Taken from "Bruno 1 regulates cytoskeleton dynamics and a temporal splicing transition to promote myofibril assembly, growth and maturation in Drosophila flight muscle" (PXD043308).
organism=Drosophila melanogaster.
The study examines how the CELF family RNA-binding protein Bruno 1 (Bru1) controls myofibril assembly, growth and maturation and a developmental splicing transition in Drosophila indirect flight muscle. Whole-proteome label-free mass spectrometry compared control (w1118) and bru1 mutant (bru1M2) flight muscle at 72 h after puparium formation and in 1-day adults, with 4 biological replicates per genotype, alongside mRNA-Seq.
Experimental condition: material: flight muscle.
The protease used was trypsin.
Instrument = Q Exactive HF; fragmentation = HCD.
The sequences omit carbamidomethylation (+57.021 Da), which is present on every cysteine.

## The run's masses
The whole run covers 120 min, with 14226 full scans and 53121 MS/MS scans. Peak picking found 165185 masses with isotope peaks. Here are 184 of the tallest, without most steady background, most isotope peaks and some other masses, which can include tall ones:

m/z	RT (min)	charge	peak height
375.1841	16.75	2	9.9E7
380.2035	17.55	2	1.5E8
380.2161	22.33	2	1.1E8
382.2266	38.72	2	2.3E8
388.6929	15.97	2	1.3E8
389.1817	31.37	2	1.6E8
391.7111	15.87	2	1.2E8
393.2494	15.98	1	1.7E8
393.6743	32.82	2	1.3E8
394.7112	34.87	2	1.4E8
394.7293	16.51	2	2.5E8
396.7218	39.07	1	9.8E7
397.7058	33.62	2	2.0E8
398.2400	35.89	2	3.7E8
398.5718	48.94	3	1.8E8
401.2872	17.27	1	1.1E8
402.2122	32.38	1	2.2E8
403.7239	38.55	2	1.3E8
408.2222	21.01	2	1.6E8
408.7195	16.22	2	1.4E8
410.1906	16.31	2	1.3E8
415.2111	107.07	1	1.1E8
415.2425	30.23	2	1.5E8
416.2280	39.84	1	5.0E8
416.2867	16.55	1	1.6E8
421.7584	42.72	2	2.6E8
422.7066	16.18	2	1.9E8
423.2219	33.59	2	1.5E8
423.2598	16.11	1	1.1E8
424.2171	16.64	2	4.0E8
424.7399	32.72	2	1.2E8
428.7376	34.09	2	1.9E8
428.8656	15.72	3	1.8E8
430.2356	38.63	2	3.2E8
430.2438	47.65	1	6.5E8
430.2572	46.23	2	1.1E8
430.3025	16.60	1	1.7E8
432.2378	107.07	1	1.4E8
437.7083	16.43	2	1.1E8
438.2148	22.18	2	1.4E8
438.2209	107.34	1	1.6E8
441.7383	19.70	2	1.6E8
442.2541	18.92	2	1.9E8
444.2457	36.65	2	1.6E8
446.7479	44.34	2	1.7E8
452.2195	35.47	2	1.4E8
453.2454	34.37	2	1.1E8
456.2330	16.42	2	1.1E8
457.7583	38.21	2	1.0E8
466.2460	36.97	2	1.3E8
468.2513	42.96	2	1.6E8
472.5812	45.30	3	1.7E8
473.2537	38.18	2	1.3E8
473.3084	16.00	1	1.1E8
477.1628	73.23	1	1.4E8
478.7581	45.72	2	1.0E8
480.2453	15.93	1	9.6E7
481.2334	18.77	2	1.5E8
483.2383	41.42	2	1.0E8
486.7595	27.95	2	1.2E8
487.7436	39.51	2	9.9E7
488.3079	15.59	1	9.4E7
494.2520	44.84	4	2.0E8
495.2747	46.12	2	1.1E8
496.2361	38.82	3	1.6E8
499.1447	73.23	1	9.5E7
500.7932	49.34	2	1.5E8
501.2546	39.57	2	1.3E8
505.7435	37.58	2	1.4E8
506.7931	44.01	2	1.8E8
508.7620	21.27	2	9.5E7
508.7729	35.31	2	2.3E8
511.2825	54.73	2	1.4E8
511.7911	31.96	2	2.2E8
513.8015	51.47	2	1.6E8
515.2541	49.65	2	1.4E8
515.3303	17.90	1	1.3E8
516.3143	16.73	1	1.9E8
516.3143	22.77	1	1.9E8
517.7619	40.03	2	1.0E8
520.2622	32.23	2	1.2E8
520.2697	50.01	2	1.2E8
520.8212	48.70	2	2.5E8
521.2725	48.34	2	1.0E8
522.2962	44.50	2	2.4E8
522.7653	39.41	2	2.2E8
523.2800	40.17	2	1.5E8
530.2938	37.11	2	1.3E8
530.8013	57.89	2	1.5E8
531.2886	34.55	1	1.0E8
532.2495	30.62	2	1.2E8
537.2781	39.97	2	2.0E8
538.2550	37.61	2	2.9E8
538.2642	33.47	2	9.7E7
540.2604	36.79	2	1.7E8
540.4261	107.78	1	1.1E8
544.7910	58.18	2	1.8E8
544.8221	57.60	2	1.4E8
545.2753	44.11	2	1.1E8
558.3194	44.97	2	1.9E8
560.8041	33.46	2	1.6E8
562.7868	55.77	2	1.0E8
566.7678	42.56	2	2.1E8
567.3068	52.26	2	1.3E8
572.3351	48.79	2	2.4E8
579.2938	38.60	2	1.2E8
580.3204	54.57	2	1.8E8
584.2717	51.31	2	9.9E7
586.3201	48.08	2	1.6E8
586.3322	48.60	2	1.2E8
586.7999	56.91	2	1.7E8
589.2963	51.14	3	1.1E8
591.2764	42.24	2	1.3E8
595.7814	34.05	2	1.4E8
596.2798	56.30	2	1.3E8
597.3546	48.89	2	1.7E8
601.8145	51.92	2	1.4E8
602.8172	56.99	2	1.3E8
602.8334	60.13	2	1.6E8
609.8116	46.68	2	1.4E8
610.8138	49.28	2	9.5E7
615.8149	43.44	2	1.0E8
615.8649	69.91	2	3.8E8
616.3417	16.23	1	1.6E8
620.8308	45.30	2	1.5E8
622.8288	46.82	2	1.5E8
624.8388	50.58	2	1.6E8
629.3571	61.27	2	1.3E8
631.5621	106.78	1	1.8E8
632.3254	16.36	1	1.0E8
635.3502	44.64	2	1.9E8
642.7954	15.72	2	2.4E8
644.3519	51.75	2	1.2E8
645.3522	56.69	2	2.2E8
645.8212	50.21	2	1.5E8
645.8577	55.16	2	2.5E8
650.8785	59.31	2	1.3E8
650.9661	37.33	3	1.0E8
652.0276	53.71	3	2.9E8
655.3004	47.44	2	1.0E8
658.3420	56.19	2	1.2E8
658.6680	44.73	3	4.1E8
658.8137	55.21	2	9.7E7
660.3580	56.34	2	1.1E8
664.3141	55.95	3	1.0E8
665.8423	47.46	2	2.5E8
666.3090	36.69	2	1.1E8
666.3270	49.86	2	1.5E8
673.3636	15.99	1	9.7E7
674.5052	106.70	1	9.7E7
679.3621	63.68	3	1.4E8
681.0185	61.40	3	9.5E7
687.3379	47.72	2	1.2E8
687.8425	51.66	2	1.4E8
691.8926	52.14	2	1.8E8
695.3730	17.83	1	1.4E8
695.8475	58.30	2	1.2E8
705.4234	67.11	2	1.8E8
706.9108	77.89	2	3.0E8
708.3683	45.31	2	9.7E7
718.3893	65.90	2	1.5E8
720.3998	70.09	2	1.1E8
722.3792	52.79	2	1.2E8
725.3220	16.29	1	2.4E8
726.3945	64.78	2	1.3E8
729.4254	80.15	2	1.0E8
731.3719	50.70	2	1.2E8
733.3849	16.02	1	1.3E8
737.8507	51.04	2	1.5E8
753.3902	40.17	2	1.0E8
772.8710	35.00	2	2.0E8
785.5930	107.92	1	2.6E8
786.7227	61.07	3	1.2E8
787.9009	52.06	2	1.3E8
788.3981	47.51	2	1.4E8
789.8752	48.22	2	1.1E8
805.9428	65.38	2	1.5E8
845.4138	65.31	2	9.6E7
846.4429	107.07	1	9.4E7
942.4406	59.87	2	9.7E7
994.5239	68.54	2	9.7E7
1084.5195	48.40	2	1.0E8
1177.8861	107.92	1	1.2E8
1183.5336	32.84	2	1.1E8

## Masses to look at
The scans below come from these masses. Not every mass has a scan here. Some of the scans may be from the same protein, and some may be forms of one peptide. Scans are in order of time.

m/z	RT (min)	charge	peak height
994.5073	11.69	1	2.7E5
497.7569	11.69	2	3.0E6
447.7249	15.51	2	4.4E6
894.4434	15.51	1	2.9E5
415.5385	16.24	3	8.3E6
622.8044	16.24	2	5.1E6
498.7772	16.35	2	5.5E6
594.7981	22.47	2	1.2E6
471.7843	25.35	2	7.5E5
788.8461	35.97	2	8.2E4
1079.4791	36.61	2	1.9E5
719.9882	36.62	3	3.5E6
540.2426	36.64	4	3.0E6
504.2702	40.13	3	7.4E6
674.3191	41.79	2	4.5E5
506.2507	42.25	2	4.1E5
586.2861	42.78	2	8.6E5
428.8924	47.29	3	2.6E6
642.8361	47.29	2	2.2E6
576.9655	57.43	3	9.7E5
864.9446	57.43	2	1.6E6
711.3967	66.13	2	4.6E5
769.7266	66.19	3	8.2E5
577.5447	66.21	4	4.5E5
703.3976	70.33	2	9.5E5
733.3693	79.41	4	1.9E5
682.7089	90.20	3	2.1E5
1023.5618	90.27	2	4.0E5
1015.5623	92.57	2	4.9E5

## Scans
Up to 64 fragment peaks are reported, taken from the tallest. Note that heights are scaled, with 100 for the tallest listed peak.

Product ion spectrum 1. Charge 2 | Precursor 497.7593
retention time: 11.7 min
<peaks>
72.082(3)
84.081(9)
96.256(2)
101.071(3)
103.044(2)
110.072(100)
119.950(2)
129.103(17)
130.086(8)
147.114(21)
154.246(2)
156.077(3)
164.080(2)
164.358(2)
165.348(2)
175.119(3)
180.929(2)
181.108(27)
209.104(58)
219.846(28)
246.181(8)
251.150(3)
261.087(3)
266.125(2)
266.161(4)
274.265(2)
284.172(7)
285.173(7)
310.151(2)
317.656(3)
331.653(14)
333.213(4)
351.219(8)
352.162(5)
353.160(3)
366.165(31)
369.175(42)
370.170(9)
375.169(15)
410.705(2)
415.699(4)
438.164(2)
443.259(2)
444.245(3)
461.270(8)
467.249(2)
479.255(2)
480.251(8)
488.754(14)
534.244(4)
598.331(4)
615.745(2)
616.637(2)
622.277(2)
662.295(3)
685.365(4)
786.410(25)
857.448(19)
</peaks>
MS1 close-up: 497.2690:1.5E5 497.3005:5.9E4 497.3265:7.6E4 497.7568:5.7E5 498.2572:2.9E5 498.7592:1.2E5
Annotation: 147.11: y1 +K | 246.18: y2 +V | 333.21: y3 +S | 461.27: y4 +Q | 598.33: y5 +H | 685.37: y6 +S | 786.41: y7 +T | 857.45: y8 +A | 209.10: b2 +HA | 310.15: b3 +T | 534.24: b5 +SH | 662.30: b6 +Q | 331.65: b6^2 | 375.17: b7^2 +S | 129.10: y1-H2O | 130.09: y1-NH3 | 443.26: y4-H2O | 444.25: y4-NH3 | 366.17: b7-H2O^2 | 415.70: b8-H2O^2 | 181.11: a2 | 488.75: precursor-H2O^2 | 266.13: HQ internal | 72.08: immonium V | 84.08: immonium K-NH3 | 101.07: immonium Q | 110.07: immonium H
Candidate: HATSHQSVK 99%

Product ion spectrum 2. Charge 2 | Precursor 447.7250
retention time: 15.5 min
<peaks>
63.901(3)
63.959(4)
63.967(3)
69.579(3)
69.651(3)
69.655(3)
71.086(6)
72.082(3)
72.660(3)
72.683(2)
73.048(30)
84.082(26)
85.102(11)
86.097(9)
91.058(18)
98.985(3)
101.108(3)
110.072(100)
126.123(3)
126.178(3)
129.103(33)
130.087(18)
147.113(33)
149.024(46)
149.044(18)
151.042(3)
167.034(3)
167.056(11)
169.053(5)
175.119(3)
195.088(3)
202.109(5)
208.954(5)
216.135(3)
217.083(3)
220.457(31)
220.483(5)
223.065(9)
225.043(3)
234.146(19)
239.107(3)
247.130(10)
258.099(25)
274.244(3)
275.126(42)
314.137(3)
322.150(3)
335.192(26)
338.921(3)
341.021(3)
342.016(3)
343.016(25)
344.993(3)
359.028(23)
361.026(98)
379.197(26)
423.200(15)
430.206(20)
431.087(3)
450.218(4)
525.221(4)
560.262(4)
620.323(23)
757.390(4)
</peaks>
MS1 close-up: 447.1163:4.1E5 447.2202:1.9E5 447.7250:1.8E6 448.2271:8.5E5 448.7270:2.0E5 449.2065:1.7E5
Annotation: 147.11: y1 +K | 234.15: y2 +S | 335.19: y3 +T | 450.22: y4 +D | 620.32: y6 +GI | 757.39: y7 +H | 379.20: y7^2 | 275.13: b2 +HH | 560.26: b5 +GID | 129.10: y1-H2O | 130.09: y1-NH3 | 216.14: y2-H2O | 314.14: b3-H2O | 322.15: b6-H2O^2 | 247.13: a2 | 423.20: HGID internal | 84.08: immonium K-NH3 | 86.10: immonium L/I | 101.11: immonium K | 110.07: immonium H
Candidate: HHGIDTSK 99%

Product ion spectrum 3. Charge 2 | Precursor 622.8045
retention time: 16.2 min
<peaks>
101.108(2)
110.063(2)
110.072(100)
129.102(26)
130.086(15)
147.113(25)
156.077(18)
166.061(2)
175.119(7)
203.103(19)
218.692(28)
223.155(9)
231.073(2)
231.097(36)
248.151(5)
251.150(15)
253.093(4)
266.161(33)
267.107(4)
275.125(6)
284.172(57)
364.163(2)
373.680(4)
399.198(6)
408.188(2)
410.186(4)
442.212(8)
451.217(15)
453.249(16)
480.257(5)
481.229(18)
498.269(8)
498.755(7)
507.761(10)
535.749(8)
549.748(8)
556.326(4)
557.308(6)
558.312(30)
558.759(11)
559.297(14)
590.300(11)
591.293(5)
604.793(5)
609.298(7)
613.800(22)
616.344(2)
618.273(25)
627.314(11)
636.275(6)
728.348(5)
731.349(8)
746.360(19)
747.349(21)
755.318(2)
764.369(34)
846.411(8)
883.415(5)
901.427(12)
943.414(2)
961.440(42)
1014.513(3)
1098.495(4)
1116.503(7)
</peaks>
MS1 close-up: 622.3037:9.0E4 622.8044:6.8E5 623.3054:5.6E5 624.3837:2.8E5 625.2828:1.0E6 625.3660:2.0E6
Annotation: 147.11: y1 +K | 284.17: y2 +H | 399.20: y3 +D | 498.27: y4 +V | 627.31: y5 +E | 764.37: y6 +H | 901.43: y7 +H | 451.22: y7^2 | 1014.51: y8 +L | 507.76: y8^2 | 231.10: b2 +TE | 747.35: b6 | 846.41: b7 +V | 961.44: b8 +D | 481.23: b8^2 | 1098.50: b9 +H | 549.75: b9^2 | 129.10: y1-H2O | 130.09: y1-NH3 | 266.16: y2-H2O | 480.26: y4-H2O | 609.30: y5-H2O | 746.36: y6-H2O | 373.68: y6-H2O^2 | 883.42: y7-H2O | 442.21: y7-H2O^2 | 498.76: y8-H2O^2 | 203.10: a2 | 613.80: precursor-H2O^2 | 223.16: LH-CO internal | 251.15: LH internal | 253.09: DH internal | 267.11: HE internal | 275.13: HH internal | 101.11: immonium K | 110.07: immonium H
Candidate: TELHHEVDHK 99%

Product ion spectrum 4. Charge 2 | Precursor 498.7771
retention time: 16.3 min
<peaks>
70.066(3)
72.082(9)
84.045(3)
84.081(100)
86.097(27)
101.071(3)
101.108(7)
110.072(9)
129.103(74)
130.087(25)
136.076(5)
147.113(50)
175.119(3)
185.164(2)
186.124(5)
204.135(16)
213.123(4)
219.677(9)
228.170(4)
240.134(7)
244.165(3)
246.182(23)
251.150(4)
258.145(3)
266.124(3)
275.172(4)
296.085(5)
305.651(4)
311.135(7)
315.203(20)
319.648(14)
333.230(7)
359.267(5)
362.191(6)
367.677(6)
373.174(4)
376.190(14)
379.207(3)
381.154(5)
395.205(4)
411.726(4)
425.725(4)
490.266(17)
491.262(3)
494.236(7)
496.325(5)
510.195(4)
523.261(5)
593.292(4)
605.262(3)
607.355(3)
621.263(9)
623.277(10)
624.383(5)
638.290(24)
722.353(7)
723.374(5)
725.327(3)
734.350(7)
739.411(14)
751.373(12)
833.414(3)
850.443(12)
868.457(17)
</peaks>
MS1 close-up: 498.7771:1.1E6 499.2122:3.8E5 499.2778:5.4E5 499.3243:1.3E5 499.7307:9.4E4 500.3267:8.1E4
Annotation: 147.11: y1 +K | 246.18: y2 +V | 359.27: y3 +L | 496.33: y4 +H | 624.38: y5 +Q | 739.41: y6 +D | 868.46: y7 +E | 258.15: b2 +KE | 373.17: b3 +D | 638.29: b5 +QH | 319.65: b5^2 | 751.37: b6 +L | 376.19: b6^2 | 850.44: b7 +V | 425.73: b7^2 | 129.10: y1-H2O | 130.09: y1-NH3 | 228.17: y2-H2O | 607.36: y5-NH3 | 240.13: b2-H2O | 621.26: b5-NH3 | 311.14: b5-NH3^2 | 734.35: b6-NH3 | 367.68: b6-NH3^2 | 833.41: b7-NH3 | 101.11: a1 | 490.27: precursor-NH3^2 | 251.15: HL internal | 266.12: QH internal | 379.21: QHL internal | 381.15: DQH internal | 494.24: DQHL internal | 510.20: EDQH internal | 72.08: immonium V | 84.05: immonium E-H2O | 84.08: immonium K-NH3 | 86.10: immonium L/I | 101.07: immonium Q | 110.07: immonium H
Candidate: KEDQHLVK 99%

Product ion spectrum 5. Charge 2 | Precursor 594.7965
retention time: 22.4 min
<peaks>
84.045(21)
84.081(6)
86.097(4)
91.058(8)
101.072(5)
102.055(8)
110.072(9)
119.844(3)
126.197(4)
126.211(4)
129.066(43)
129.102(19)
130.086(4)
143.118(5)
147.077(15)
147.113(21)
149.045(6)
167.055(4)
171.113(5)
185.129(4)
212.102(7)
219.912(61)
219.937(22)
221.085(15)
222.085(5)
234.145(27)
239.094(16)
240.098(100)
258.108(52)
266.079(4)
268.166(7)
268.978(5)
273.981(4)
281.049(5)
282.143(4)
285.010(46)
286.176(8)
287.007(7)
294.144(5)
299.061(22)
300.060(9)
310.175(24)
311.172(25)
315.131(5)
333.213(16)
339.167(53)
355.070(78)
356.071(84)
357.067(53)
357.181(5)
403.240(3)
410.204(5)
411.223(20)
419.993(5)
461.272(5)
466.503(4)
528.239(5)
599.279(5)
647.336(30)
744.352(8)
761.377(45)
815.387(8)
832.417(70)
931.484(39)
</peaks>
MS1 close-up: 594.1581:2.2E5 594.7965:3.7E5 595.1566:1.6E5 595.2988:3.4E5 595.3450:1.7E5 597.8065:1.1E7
Annotation: 147.11: y1 +K | 234.15: y2 +S | 333.21: y3 +V | 461.27: y4 +Q | 647.34: y6 +GE | 761.38: y7 +N | 832.42: y8 +A | 931.48: y9 +V | 258.11: b2 +EQ | 599.28: b6 | 129.10: y1-H2O | 130.09: y1-NH3 | 744.35: y7-NH3 | 815.39: y8-NH3 | 240.10: b2-H2O | 339.17: b3-H2O | 410.20: b4-H2O | 102.06: a1 | 143.12: VA-CO internal | 171.11: VA internal | 315.13: GEQ internal | 84.05: immonium E-H2O | 84.08: immonium K-NH3 | 101.07: immonium Q
Candidate: EQVANGEQVSK 99%

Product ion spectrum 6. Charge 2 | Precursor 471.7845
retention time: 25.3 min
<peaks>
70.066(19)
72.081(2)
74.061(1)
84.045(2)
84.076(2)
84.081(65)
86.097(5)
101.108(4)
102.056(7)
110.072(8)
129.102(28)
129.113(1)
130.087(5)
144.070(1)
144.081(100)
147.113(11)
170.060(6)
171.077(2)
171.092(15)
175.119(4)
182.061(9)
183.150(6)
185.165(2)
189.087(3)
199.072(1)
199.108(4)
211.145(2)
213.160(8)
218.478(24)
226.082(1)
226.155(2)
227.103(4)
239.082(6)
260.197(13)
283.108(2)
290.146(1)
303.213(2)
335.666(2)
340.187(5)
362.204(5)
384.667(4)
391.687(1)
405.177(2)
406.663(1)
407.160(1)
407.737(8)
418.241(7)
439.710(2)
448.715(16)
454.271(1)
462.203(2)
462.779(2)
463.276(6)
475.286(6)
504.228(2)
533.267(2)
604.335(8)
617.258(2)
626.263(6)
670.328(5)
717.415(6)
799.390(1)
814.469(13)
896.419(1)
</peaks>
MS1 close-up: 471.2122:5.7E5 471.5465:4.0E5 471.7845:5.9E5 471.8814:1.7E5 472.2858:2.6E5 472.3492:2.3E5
Annotation: 147.11: y1 +K | 362.20: y4 +GGT | 475.29: y5 +I | 604.34: y6 +E | 717.42: y7 +I | 814.47: y8 +P | 407.74: y8^2 | 226.16: b2 +KP | 129.10: y1-H2O | 130.09: y1-NH3 | 101.11: a1 | 462.78: precursor-H2O^2 | 463.28: precursor-NH3^2 | 340.19: PIE internal | 70.07: immonium P | 74.06: immonium T | 84.05: immonium E-H2O | 84.08: immonium K-NH3 | 86.10: immonium L/I | 102.06: immonium E
Candidate: KPIEIGGTK 99%

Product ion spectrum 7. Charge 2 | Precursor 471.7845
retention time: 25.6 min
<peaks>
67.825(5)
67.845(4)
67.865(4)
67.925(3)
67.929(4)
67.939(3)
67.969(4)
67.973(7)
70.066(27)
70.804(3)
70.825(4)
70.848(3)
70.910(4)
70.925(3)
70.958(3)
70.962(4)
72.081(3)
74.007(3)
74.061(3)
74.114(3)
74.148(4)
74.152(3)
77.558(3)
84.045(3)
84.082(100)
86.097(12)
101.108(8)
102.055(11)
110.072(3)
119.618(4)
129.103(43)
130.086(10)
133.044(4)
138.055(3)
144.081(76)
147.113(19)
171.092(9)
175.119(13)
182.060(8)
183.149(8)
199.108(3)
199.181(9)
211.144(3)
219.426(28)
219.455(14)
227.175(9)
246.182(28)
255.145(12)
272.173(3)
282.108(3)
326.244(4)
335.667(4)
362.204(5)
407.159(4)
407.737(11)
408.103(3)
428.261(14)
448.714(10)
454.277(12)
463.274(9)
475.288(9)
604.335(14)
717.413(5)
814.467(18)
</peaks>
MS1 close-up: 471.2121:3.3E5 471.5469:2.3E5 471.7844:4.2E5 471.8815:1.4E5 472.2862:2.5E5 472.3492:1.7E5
Same precursor as scan 6 and at about the same time. Shared peaks include scan 6's y1, y4, y5, y6, y7, y8 and y8^2.
Annotation: 147.11: y1 +K | 362.20: y4 +GGT | 475.29: y5 +I | 604.34: y6 +E | 717.41: y7 +I | 814.47: y8 +P | 407.74: y8^2 | 129.10: y1-H2O | 130.09: y1-NH3 | 101.11: a1 | 463.27: precursor-NH3^2 | 70.07: immonium P | 74.06: immonium T | 84.05: immonium E-H2O | 84.08: immonium K-NH3 | 86.10: immonium L/I | 102.06: immonium E
Candidate: KPIEIGGTK 99%

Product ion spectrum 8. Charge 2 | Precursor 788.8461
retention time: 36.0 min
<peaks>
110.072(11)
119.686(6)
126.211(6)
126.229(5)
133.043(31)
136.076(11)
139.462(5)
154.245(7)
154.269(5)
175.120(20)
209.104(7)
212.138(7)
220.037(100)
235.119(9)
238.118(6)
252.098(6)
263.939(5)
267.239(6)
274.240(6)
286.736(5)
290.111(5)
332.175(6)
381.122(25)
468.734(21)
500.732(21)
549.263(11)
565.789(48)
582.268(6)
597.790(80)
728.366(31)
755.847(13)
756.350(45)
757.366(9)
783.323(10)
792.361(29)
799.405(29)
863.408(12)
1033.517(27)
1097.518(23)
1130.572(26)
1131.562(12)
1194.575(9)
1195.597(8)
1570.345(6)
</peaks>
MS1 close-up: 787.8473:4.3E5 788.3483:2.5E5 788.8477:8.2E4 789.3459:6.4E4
Annotation: 175.12: y1 +R | 792.36: y8 | 863.41: y9 +A | 500.73: y10^2 +H | 1097.52: y11 +P | 549.26: y11^2 | 1194.58: y12 +P | 597.79: y12^2 | 381.12: b3 +YGC | 783.32: b7 | 728.37: y8-CH4SO | 799.41: y9-CH4SO | 468.73: y10-CH4SO^2 | 1033.52: y11-CH4SO | 1130.57: y12-CH4SO | 565.79: y12-CH4SO^2 | 755.85: precursor-CH4SO^2 | 332.18: PPH internal | 110.07: immonium H | 133.04: immonium C(cam) | 136.08: immonium Y | 756.35: precursor-CH4SO^2+i
Candidate: YGCPPHAGGGIGM(+15.99)ER via the M+2 peak 90%

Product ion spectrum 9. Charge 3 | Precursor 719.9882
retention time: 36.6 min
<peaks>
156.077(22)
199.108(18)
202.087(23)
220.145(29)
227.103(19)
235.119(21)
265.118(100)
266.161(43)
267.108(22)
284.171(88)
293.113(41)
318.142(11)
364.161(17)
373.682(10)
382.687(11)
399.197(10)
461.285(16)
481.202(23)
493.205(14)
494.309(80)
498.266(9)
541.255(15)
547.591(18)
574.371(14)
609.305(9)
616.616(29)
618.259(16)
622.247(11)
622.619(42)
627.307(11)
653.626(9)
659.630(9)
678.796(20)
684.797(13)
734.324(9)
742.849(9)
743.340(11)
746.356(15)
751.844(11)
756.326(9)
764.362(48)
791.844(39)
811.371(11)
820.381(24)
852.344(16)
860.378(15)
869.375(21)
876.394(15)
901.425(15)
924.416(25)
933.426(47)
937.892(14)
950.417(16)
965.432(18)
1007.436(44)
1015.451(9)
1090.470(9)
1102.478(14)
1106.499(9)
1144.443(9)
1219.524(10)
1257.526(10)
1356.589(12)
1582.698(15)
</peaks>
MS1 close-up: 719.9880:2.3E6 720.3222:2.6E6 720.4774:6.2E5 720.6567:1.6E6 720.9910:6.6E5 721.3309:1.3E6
Compared with scan 3, this peptide measures about 913.35 Da heavier. Shared peaks include that scan's y2, y3, y4, y5, y6 and y7. Shifted by that mass, divided by the ion's charge: that scan's b2 to 1144.44 (b9 here), b8^2 to 937.89 (b15^2 here).
Annotation: 284.17: y2 +HK | 399.20: y3 +D | 498.27: y4 +V | 627.31: y5 +E | 764.36: y6 +H | 382.69: y6^2 | 901.43: y7 +H | 751.84: y12^2 | 820.38: y13^2 +H | 933.43: y15^2 +PE | 622.62: y15^3 | 293.11: b2 +YE | 1144.44: b9 | 1257.53: b10 +L | 937.89: b15^2 | 266.16: y2-H2O | 609.31: y5-H2O | 746.36: y6-H2O | 373.68: y6-H2O^2 | 742.85: y12-H2O^2 | 743.34: y12-NH3^2 | 811.37: y13-H2O^2 | 924.42: y15-H2O^2 | 265.12: a2 | 199.11: EP-CO internal | 227.10: EP internal | 267.11: EH internal | 364.16: PEH internal | 481.20: HEVD internal | 493.21: EPEH internal | 622.25: PEHEE internal
Candidate: YEPEHEETELHHEVDHK 99%

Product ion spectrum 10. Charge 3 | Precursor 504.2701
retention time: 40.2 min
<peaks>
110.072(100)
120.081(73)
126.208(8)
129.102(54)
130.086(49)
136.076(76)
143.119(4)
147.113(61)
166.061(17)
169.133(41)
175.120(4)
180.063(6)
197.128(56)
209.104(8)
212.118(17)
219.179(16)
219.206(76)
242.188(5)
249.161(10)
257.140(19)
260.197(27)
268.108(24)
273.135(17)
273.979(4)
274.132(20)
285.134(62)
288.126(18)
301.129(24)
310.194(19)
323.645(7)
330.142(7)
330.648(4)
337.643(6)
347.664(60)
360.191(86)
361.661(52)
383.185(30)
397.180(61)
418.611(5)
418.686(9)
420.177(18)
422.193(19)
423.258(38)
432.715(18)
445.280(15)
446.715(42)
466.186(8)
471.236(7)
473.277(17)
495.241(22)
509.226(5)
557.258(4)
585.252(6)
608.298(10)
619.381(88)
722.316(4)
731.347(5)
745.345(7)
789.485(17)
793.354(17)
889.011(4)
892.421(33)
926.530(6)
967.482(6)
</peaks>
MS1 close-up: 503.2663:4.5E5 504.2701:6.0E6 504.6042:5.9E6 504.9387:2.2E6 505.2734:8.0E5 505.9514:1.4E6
Annotation: 147.11: y1 +K | 260.20: y2 +I | 423.26: y3 +Y | 619.38: y5 +PV | 310.19: y5^2 | 789.49: y7 +AV | 285.13: b2 +FH | 422.19: b3 +H | 585.25: b4 +Y | 722.32: b5 +H | 361.66: b5^2 | 793.35: b6 +A | 397.18: b6^2 | 892.42: b7 +V | 446.72: b7^2 | 495.24: b8^2 +P | 129.10: y1-H2O | 130.09: y1-NH3 | 242.19: y2-H2O | 257.14: a2 | 557.26: a4 | 169.13: VP-CO internal | 197.13: VP internal | 209.10: HA internal | 273.14: HY-CO internal | 301.13: HY internal | 360.19: PVY internal | 471.24: YHAV internal | 473.28: PVYI internal | 509.23: HYHA internal | 110.07: immonium H | 120.08: immonium F | 136.08: immonium Y
Candidate: FHHYHAVPVYIK 99%

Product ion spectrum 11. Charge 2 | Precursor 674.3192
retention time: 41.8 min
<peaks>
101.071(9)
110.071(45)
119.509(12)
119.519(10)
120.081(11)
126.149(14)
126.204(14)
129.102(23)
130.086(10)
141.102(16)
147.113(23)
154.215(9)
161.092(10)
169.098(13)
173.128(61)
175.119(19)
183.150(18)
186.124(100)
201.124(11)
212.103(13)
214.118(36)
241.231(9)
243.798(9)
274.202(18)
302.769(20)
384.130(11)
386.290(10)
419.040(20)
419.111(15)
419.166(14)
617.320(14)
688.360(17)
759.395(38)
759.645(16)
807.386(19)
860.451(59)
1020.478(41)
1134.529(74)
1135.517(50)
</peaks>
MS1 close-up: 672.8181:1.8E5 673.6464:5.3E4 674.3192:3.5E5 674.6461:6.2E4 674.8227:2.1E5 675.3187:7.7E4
Annotation: 175.12: y1 +R | 617.32: y5 | 688.36: y6 +A | 759.40: y7 +A | 860.45: y8 +T | 1020.48: y9 +C | 1134.53: y10 +N | 214.12: b2 +NV | 186.12: a2
Candidate: NVNCTAAEAIER 99%

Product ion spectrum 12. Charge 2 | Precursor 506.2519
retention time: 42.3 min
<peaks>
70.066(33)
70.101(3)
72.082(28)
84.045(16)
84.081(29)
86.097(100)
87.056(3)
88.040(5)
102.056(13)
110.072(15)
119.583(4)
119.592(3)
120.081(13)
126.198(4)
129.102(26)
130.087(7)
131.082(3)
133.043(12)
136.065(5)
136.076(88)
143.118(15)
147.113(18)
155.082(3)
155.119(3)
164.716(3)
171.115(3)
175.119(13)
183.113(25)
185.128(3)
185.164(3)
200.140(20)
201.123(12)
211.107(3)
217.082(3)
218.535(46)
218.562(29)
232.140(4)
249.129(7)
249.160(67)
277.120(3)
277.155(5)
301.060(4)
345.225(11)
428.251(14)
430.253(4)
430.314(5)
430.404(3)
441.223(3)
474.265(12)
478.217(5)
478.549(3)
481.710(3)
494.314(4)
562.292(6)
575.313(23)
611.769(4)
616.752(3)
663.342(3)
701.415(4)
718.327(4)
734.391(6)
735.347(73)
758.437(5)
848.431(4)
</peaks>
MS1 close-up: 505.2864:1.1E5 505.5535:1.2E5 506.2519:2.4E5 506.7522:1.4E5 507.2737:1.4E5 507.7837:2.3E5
Annotation: 175.12: y1 +R | 232.14: y2 +G | 345.23: y3 +L | 474.27: y4 +E | 575.31: y5 +T | 735.35: y6 +C | 848.43: y7 +I | 277.16: b2 +YI | 249.16: a2 | 143.12: LG-CO internal | 171.12: LG internal | 84.05: immonium E-H2O | 86.10: immonium L/I | 102.06: immonium E | 133.04: immonium C(cam) | 136.08: immonium Y
Candidate: YICTELGR 99%

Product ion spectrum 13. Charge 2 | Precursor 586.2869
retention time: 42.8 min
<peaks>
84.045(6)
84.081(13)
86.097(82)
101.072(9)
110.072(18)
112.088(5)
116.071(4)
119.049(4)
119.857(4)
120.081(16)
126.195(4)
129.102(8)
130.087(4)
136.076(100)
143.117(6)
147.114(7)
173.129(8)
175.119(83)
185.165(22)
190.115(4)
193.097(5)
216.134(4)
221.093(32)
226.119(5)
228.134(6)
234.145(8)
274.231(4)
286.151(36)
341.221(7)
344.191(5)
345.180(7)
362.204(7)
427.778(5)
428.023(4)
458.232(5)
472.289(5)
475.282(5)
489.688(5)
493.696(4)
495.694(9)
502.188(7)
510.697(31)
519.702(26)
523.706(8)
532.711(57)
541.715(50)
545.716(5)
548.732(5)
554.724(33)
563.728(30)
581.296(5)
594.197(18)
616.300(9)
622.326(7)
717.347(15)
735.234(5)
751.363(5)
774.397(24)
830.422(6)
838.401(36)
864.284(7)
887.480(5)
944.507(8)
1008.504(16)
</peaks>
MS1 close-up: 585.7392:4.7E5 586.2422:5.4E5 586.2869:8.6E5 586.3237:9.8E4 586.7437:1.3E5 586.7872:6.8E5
Annotation: 147.11: y1 +K | 234.15: y2 +S | 362.20: y3 +Q | 475.28: y4 +I | 622.33: y5 +M(+15.99) | 751.36: y6 +E | 838.40: y7 +S | 1008.50: y9 +GL | 221.09: b2 +YG | 129.10: y1-H2O | 130.09: y1-NH3 | 216.13: y2-H2O | 344.19: y3-H2O | 345.18: y3-NH3 | 774.40: y7-CH4SO | 887.48: y8-CH4SO | 944.51: y9-CH4SO | 193.10: a2 | 84.05: immonium E-H2O | 84.08: immonium K-NH3 | 86.10: immonium L/I | 101.07: immonium Q | 136.08: immonium Y
Candidate: YGLSEM(+15.99)IQSK 99%

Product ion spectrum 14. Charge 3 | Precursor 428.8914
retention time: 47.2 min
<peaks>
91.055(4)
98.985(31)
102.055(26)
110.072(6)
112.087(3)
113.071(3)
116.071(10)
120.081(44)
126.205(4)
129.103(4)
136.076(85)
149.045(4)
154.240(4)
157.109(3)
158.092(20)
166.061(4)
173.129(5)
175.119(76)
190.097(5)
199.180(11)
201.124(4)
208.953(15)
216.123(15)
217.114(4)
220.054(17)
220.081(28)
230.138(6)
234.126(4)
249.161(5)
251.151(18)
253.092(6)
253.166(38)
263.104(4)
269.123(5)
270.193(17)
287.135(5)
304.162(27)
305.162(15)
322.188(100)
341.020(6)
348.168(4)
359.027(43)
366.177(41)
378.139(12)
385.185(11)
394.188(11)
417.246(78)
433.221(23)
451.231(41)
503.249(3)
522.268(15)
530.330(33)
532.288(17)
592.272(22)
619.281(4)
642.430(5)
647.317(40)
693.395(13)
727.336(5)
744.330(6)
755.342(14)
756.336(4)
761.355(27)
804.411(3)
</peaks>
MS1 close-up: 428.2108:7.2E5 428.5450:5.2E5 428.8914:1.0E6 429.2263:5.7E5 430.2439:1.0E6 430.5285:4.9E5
Annotation: 175.12: y1 +R | 304.16: y2 +E | 417.25: y3 +I | 530.33: y4 +L | 693.40: y5 +Y | 251.15: b2 +IH | 366.18: b3 +D | 592.27: b5 +PE | 755.34: b6 +Y | 157.11: y1-H2O | 158.09: y1-NH3 | 287.14: y2-NH3 | 348.17: b3-H2O | 727.34: a6 | 503.25: PEYL internal | 102.06: immonium E | 110.07: immonium H | 112.09: immonium R-NH3 | 136.08: immonium Y
Candidate: IHDPEYLIER 99%
Further peaks fit a co-eluting peptide: LRFDDNAEFR, charge 3, m/z 428.21; its peaks: 270.19: b2 | 322.19: y2 | 451.23: y3 | 522.27: y4 | 532.29: b4 | 647.32: b5 | 761.36: b6

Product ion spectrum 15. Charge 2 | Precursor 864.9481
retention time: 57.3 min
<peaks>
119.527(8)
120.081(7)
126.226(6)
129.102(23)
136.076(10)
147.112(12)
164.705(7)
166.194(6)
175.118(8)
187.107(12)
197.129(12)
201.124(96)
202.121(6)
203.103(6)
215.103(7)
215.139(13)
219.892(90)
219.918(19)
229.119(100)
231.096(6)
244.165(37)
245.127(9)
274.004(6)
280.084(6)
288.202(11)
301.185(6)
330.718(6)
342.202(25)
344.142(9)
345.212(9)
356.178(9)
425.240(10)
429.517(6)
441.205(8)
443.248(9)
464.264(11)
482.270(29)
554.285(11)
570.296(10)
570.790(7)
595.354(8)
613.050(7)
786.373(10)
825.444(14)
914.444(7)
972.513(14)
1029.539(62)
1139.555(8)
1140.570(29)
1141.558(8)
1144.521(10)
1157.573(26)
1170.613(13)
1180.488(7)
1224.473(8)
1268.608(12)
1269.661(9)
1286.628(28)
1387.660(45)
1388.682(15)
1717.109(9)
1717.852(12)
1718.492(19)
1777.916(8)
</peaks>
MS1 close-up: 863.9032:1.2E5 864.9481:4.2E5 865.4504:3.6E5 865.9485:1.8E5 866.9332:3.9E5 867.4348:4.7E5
Annotation: 147.11: y1 +K | 244.17: y2 +P | 345.21: y3 +T | 482.27: y4 +H | 595.35: y5 +I | 825.44: y7 +TE | 972.51: y8 +F | 1029.54: y9 +G | 1286.63: y11 +EQ | 229.12: b2 +DI | 342.20: b3 +L | 443.25: b4 +T | 129.10: y1-H2O | 464.26: y4-H2O | 1140.57: y10-NH3 | 570.30: y10-H2O^2 | 570.79: y10-NH3^2 | 425.24: b4-H2O | 554.29: b5-H2O | 201.12: a2 | 197.13: LT-H2O internal | 203.10: TE-CO internal | 215.14: LT internal | 231.10: TE internal | 120.08: immonium F
Candidate: DILTEQGFTEIHTPK 99%

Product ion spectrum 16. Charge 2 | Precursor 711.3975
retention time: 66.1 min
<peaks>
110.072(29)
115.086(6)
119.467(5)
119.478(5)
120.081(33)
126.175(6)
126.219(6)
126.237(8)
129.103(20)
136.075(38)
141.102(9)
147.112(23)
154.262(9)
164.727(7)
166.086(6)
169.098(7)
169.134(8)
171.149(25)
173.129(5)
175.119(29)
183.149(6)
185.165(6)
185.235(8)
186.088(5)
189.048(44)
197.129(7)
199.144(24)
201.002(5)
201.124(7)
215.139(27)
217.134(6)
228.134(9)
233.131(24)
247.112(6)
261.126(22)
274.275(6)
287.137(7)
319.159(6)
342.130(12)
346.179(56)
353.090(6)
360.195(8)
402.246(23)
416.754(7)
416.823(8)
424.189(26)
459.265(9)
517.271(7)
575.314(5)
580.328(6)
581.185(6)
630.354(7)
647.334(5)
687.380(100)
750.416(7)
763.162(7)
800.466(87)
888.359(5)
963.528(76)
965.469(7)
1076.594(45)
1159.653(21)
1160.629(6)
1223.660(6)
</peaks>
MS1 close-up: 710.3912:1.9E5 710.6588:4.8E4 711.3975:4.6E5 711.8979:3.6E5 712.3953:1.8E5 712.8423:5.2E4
Annotation: 175.12: y1 +R | 402.25: y3 +NI | 517.27: y4 +D | 630.35: y5 +L | 687.38: y6 +G | 800.47: y7 +L | 963.53: y8 +Y | 1076.59: y9 +L | 1223.66: y10 +M(+15.99) | 199.14: b2 +VV | 346.18: b3 +M(+15.99) | 459.27: b4 +L | 1159.65: y10-CH4SO | 171.15: a2 | 228.13: NI internal | 233.13: M(+15.99)L-CO internal | 247.11: VM(+15.99) internal | 261.13: M(+15.99)L internal | 360.20: VM(+15.99)L internal | 424.19: M(+15.99)LY internal | 136.08: immonium Y
Candidate: VVM(+15.99)LYLGLDNIR 99%

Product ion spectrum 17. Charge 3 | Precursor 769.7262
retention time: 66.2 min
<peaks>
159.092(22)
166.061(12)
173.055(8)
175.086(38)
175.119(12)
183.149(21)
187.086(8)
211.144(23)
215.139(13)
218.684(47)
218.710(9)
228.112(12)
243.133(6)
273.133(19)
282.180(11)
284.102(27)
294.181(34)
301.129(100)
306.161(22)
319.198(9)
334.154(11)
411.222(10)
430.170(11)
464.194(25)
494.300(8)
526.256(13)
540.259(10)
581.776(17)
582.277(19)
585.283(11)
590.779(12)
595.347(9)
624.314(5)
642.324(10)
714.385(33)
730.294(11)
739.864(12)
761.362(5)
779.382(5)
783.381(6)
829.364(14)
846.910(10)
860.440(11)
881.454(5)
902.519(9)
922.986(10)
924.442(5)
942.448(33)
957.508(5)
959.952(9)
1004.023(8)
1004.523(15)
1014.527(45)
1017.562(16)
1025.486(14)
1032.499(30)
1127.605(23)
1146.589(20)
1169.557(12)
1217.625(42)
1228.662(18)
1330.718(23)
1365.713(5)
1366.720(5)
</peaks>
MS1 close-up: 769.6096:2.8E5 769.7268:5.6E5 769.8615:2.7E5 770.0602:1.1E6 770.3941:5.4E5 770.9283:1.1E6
Annotation: 294.18: y2 +FK | 494.30: y4 +SI | 595.35: y5 +T | 957.51: y8 +NTF | 1014.53: y9 +G | 1127.61: y10 +I | 1228.66: y11 +T | 1365.71: y12 +H | 1004.02: y17^2 | 301.13: b2 +YH | 464.19: b3 +Y | 730.29: b5 +HE | 829.36: b6 +V | 942.45: b7 +L | 540.26: b8^2 +H | 590.78: b9^2 +T | 783.38: b13^2 | 924.44: b7-H2O | 581.78: b9-H2O^2 | 273.13: a2 | 430.17: YHE internal | 582.28: b9-H2O^2+i | 1004.52: y17^2+i | 1366.72: y12+i
Candidate: YHYHEVLHTIGNTFTSIFK 99%

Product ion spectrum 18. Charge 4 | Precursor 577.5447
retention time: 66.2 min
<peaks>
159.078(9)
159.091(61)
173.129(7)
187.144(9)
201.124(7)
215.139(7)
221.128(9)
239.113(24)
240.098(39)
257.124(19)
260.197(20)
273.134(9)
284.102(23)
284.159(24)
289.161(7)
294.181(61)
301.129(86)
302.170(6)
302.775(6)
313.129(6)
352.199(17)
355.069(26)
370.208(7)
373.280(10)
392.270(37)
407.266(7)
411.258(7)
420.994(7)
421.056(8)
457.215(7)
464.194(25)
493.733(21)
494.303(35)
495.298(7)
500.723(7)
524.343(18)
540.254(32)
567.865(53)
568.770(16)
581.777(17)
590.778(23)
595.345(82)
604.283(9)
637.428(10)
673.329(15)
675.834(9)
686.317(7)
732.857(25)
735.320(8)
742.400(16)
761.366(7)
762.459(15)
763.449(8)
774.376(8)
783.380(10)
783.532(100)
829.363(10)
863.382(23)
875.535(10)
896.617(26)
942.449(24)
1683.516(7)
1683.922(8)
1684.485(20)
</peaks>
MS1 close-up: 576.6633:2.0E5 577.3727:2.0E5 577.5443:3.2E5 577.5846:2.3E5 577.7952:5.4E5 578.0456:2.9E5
Same neutral mass as scan 17, at another charge and at about the same time. Shared peaks include scan 17's b6, b7, b8^2, b9^2, b13^2, y2, y4 and y5.
Annotation: 294.18: y2 +FK | 407.27: y3 +I | 494.30: y4 +S | 595.35: y5 +T | 301.13: b2 +YH | 464.19: b3 +Y | 829.36: b6 +HEV | 942.45: b7 +L | 540.25: b8^2 +H | 590.78: b9^2 +T | 675.83: b11^2 +IG | 732.86: b12^2 +N | 783.38: b13^2 +T | 581.78: b9-H2O^2 | 774.38: b13-H2O^2 | 273.13: a2 | 284.16: TSI-H2O internal | 302.17: TSI internal | 352.20: LHT internal
Candidate: YHYHEVLHTIGNTFTSIFK 99%

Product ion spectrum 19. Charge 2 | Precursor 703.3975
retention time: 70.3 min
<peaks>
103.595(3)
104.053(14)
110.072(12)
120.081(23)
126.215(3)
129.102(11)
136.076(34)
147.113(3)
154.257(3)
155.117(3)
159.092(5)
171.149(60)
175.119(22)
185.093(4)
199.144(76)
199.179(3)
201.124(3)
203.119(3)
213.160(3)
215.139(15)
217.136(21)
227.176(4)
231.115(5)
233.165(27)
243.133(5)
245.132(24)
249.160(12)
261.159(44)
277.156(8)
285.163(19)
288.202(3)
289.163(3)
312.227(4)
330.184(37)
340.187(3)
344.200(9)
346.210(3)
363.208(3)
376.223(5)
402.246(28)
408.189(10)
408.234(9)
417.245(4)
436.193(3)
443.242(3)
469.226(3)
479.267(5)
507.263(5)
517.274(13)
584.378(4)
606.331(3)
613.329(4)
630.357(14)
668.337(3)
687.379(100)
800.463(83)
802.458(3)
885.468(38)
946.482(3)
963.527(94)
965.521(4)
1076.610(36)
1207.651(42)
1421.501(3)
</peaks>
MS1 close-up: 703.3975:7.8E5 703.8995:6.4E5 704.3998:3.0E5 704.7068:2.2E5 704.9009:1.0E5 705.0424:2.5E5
Against scan 16, this peptide measures about 16.00 Da lighter. Recurring here: that scan's y1, y3, y4, y5, y6, y7, y8 and y9. Moved by the same mass: scan 16's b3 to 330.18, y10 to 1207.65.
Annotation: 175.12: y1 +R | 288.20: y2 +I | 402.25: y3 +N | 517.27: y4 +D | 630.36: y5 +L | 687.38: y6 +G | 800.46: y7 +L | 963.53: y8 +Y | 1076.61: y9 +L | 1207.65: y10 +M | 199.14: b2 +VV | 330.18: b3 +M | 606.33: b5 +LY | 613.33: y5-NH3 | 171.15: a2 | 203.12: VM-CO internal | 217.14: ML-CO internal | 231.12: VM internal | 245.13: ML internal | 249.16: LY-CO internal | 277.16: LY internal | 344.20: VML internal | 507.26: VMLY internal | 104.05: immonium M | 136.08: immonium Y
Candidate: VVMLYLGLDNIR 99%

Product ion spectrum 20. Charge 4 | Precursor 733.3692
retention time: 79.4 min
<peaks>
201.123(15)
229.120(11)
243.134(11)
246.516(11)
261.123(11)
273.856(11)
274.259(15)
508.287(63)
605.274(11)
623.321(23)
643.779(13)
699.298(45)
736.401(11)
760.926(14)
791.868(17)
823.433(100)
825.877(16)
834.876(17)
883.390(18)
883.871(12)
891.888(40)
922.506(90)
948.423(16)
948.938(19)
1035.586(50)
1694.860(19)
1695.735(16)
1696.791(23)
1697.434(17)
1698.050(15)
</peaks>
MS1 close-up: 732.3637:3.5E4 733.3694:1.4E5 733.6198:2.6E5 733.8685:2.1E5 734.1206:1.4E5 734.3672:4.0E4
Annotation: 508.29: y4 | 623.32: y5 +D | 736.40: y6 +L | 823.43: y7 +S | 922.51: y8 +V | 1035.59: y9 +L | 229.12: b2 +DL | 699.30: b12^2 | 834.88: b15^2 +ALS | 891.89: b16^2 +N | 948.42: b17^2 +I | 825.88: b15-H2O^2 | 883.39: b16-NH3^2 | 201.12: a2
Candidate: DLAVHCHDTYGQALSNILVSLDYGIR 90%

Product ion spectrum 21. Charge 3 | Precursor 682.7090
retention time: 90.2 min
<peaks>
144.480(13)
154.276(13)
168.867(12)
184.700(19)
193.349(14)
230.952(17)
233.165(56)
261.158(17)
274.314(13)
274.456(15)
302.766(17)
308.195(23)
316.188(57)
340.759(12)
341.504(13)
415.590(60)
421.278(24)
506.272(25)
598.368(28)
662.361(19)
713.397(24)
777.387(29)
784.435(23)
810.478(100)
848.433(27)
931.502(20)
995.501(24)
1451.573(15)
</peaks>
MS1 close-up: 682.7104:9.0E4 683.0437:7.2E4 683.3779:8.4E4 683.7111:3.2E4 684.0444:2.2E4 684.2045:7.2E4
Annotation: 506.27: y4 | 662.36: y6 +GV | 777.39: y7 +D | 848.43: y8 +A | 995.50: y9 +F | 261.16: b2 +FL | 810.48: b7 | 598.37: y6-CH4SO | 233.17: a2 | 308.20: PPL internal | 421.28: PPLI internal
Candidate: FLEPPLILQFADGVAM(+15.99)LR 90%

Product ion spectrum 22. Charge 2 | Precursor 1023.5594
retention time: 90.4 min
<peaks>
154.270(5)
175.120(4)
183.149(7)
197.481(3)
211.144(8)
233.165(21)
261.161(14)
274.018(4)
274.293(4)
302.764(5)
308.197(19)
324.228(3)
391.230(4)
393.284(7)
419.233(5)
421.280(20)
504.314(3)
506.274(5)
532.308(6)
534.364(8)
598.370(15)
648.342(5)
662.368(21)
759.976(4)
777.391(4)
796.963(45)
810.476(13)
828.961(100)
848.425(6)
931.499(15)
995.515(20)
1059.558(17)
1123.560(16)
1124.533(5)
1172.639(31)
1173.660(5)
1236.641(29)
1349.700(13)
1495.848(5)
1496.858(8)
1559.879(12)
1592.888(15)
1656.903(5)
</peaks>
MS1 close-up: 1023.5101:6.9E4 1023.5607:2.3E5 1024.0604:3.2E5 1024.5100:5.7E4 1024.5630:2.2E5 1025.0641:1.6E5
The same neutral mass as scan 21, in a different charge state and at about the same time. The peaks in common include scan 21's b2, b7, y4, y6, y7, y8 and y9.
Annotation: 175.12: y1 +R | 506.27: y4 +AM(+15.99)L | 662.37: y6 +GV | 777.39: y7 +D | 848.43: y8 +A | 995.52: y9 +F | 1123.56: y10 +Q | 1236.64: y11 +L | 1349.70: y12 +I | 1559.88: y14 +PL | 1656.90: y15 +P | 828.96: y15^2 | 261.16: b2 +FL | 810.48: b7 | 598.37: y6-CH4SO | 931.50: y9-CH4SO | 1059.56: y10-CH4SO | 1172.64: y11-CH4SO | 796.96: y15-CH4SO^2 | 233.17: a2 | 183.15: PL-CO internal | 211.14: PL internal | 308.20: PPL internal | 324.23: PLI internal | 421.28: PPLI internal | 534.36: PPLIL internal
Candidate: FLEPPLILQFADGVAM(+15.99)LR 99%

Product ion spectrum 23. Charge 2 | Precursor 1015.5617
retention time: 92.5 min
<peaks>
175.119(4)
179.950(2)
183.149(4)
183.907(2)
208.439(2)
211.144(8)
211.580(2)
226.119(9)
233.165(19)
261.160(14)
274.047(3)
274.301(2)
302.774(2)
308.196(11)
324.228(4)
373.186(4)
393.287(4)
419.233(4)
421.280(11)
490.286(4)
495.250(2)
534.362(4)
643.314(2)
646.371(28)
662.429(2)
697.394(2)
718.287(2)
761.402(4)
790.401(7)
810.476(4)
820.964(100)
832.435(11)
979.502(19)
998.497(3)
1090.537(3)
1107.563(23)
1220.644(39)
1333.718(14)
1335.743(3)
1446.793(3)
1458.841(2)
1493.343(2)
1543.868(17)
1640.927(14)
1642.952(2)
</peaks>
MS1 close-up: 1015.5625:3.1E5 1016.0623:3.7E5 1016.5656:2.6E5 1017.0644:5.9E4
Against scan 22, the neutral mass is about 16.00 Da lighter. Shared peaks include that scan's b2, b7 and y1. Shifted by that mass: that scan's y4 to 490.29, y6 to 646.37, y7 to 761.40, y8 to 832.44, y9 to 979.50.
Annotation: 175.12: y1 +R | 490.29: y4 +AML | 646.37: y6 +GV | 761.40: y7 +D | 832.44: y8 +A | 979.50: y9 +F | 1107.56: y10 +Q | 1220.64: y11 +L | 1333.72: y12 +I | 1543.87: y14 +PL | 1640.93: y15 +P | 820.96: y15^2 | 261.16: b2 +FL | 697.39: b6 | 810.48: b7 +I | 1090.54: y10-NH3 | 233.17: a2 | 183.15: PL-CO internal | 211.14: PL internal | 308.20: PPL internal | 324.23: PLI internal | 421.28: PPLI internal | 534.36: PPLIL internal | 662.43: PPLILQ internal
Candidate: FLEPPLILQFADGVAMLR 99%

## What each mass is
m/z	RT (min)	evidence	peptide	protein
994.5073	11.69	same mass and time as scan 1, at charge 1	HATSHQSVK	GEO13396p1 (Q9W5A2)
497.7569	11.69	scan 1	HATSHQSVK	GEO13396p1 (Q9W5A2)
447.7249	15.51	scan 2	HHGIDTSK	AspRS
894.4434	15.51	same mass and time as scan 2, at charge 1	HHGIDTSK	AspRS
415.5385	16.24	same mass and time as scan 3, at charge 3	TELHHEVDHK	GEO13396p1 (Q9W5A2)
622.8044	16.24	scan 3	TELHHEVDHK	GEO13396p1 (Q9W5A2)
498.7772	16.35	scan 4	KEDQHLVK	GEO13396p1 (Q9W5A2)
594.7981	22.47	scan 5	EQVANGEQVSK	AspRS
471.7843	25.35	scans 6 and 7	KPIEIGGTK	GEO13396p1 (Q9W5A2)
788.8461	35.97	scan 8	YGCPPHAGGGIGM(+15.99)ER via the M+2 peak	AspRS
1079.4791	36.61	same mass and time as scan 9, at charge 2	YEPEHEETELHHEVDHK	GEO13396p1 (Q9W5A2)
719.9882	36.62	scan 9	YEPEHEETELHHEVDHK	GEO13396p1 (Q9W5A2)
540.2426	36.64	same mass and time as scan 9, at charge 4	YEPEHEETELHHEVDHK	GEO13396p1 (Q9W5A2)
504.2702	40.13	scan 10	FHHYHAVPVYIK	GEO13396p1 (Q9W5A2)
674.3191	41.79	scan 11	NVNCTAAEAIER	Hmgcl
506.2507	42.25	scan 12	YICTELGR	Hmgcl
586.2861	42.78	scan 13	YGLSEM(+15.99)IQSK	AspRS
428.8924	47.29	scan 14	IHDPEYLIER	AspRS
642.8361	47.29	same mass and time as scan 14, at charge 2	IHDPEYLIER	AspRS
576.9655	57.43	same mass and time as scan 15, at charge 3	DILTEQGFTEIHTPK	AspRS
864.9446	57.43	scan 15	DILTEQGFTEIHTPK	AspRS
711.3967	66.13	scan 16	VVM(+15.99)LYLGLDNIR	AspRS
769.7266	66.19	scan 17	YHYHEVLHTIGNTFTSIFK	AspRS
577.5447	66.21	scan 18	YHYHEVLHTIGNTFTSIFK	AspRS
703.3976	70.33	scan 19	VVMLYLGLDNIR	AspRS
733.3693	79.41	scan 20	DLAVHCHDTYGQALSNILVSLDYGIR	Hmgcl
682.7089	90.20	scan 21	FLEPPLILQFADGVAM(+15.99)LR	AspRS
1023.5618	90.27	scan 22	FLEPPLILQFADGVAM(+15.99)LR	AspRS
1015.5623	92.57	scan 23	FLEPPLILQFADGVAMLR	AspRS

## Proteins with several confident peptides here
- Scans 1, 3, 4, 6, 7, 9 and 10: 6 peptides of GEO13396p1 (Dmel\CG14770, Q9W5A2). These scans cover residues 47-101 of its 151 residues.
- Scans 2, 5, 8, 13, 14, 15, 16, 17, 18, 19, 21, 22 and 23: 9 peptides of Aspartate--tRNA ligase, cytoplasmic (AspRS, Q7K0E6). These scans cover residues 6-16, 57-66, 238-252, 327-345, 369-386, 462-471, 474-481 and 491-517 of its 531 residues.
- Scans 11, 12 and 20: 3 peptides of hydroxymethylglutaryl-CoA lyase (Hmgcl, Q9VM58). These scans cover residues 131-142, 222-247 and 298-305 of its 323 residues.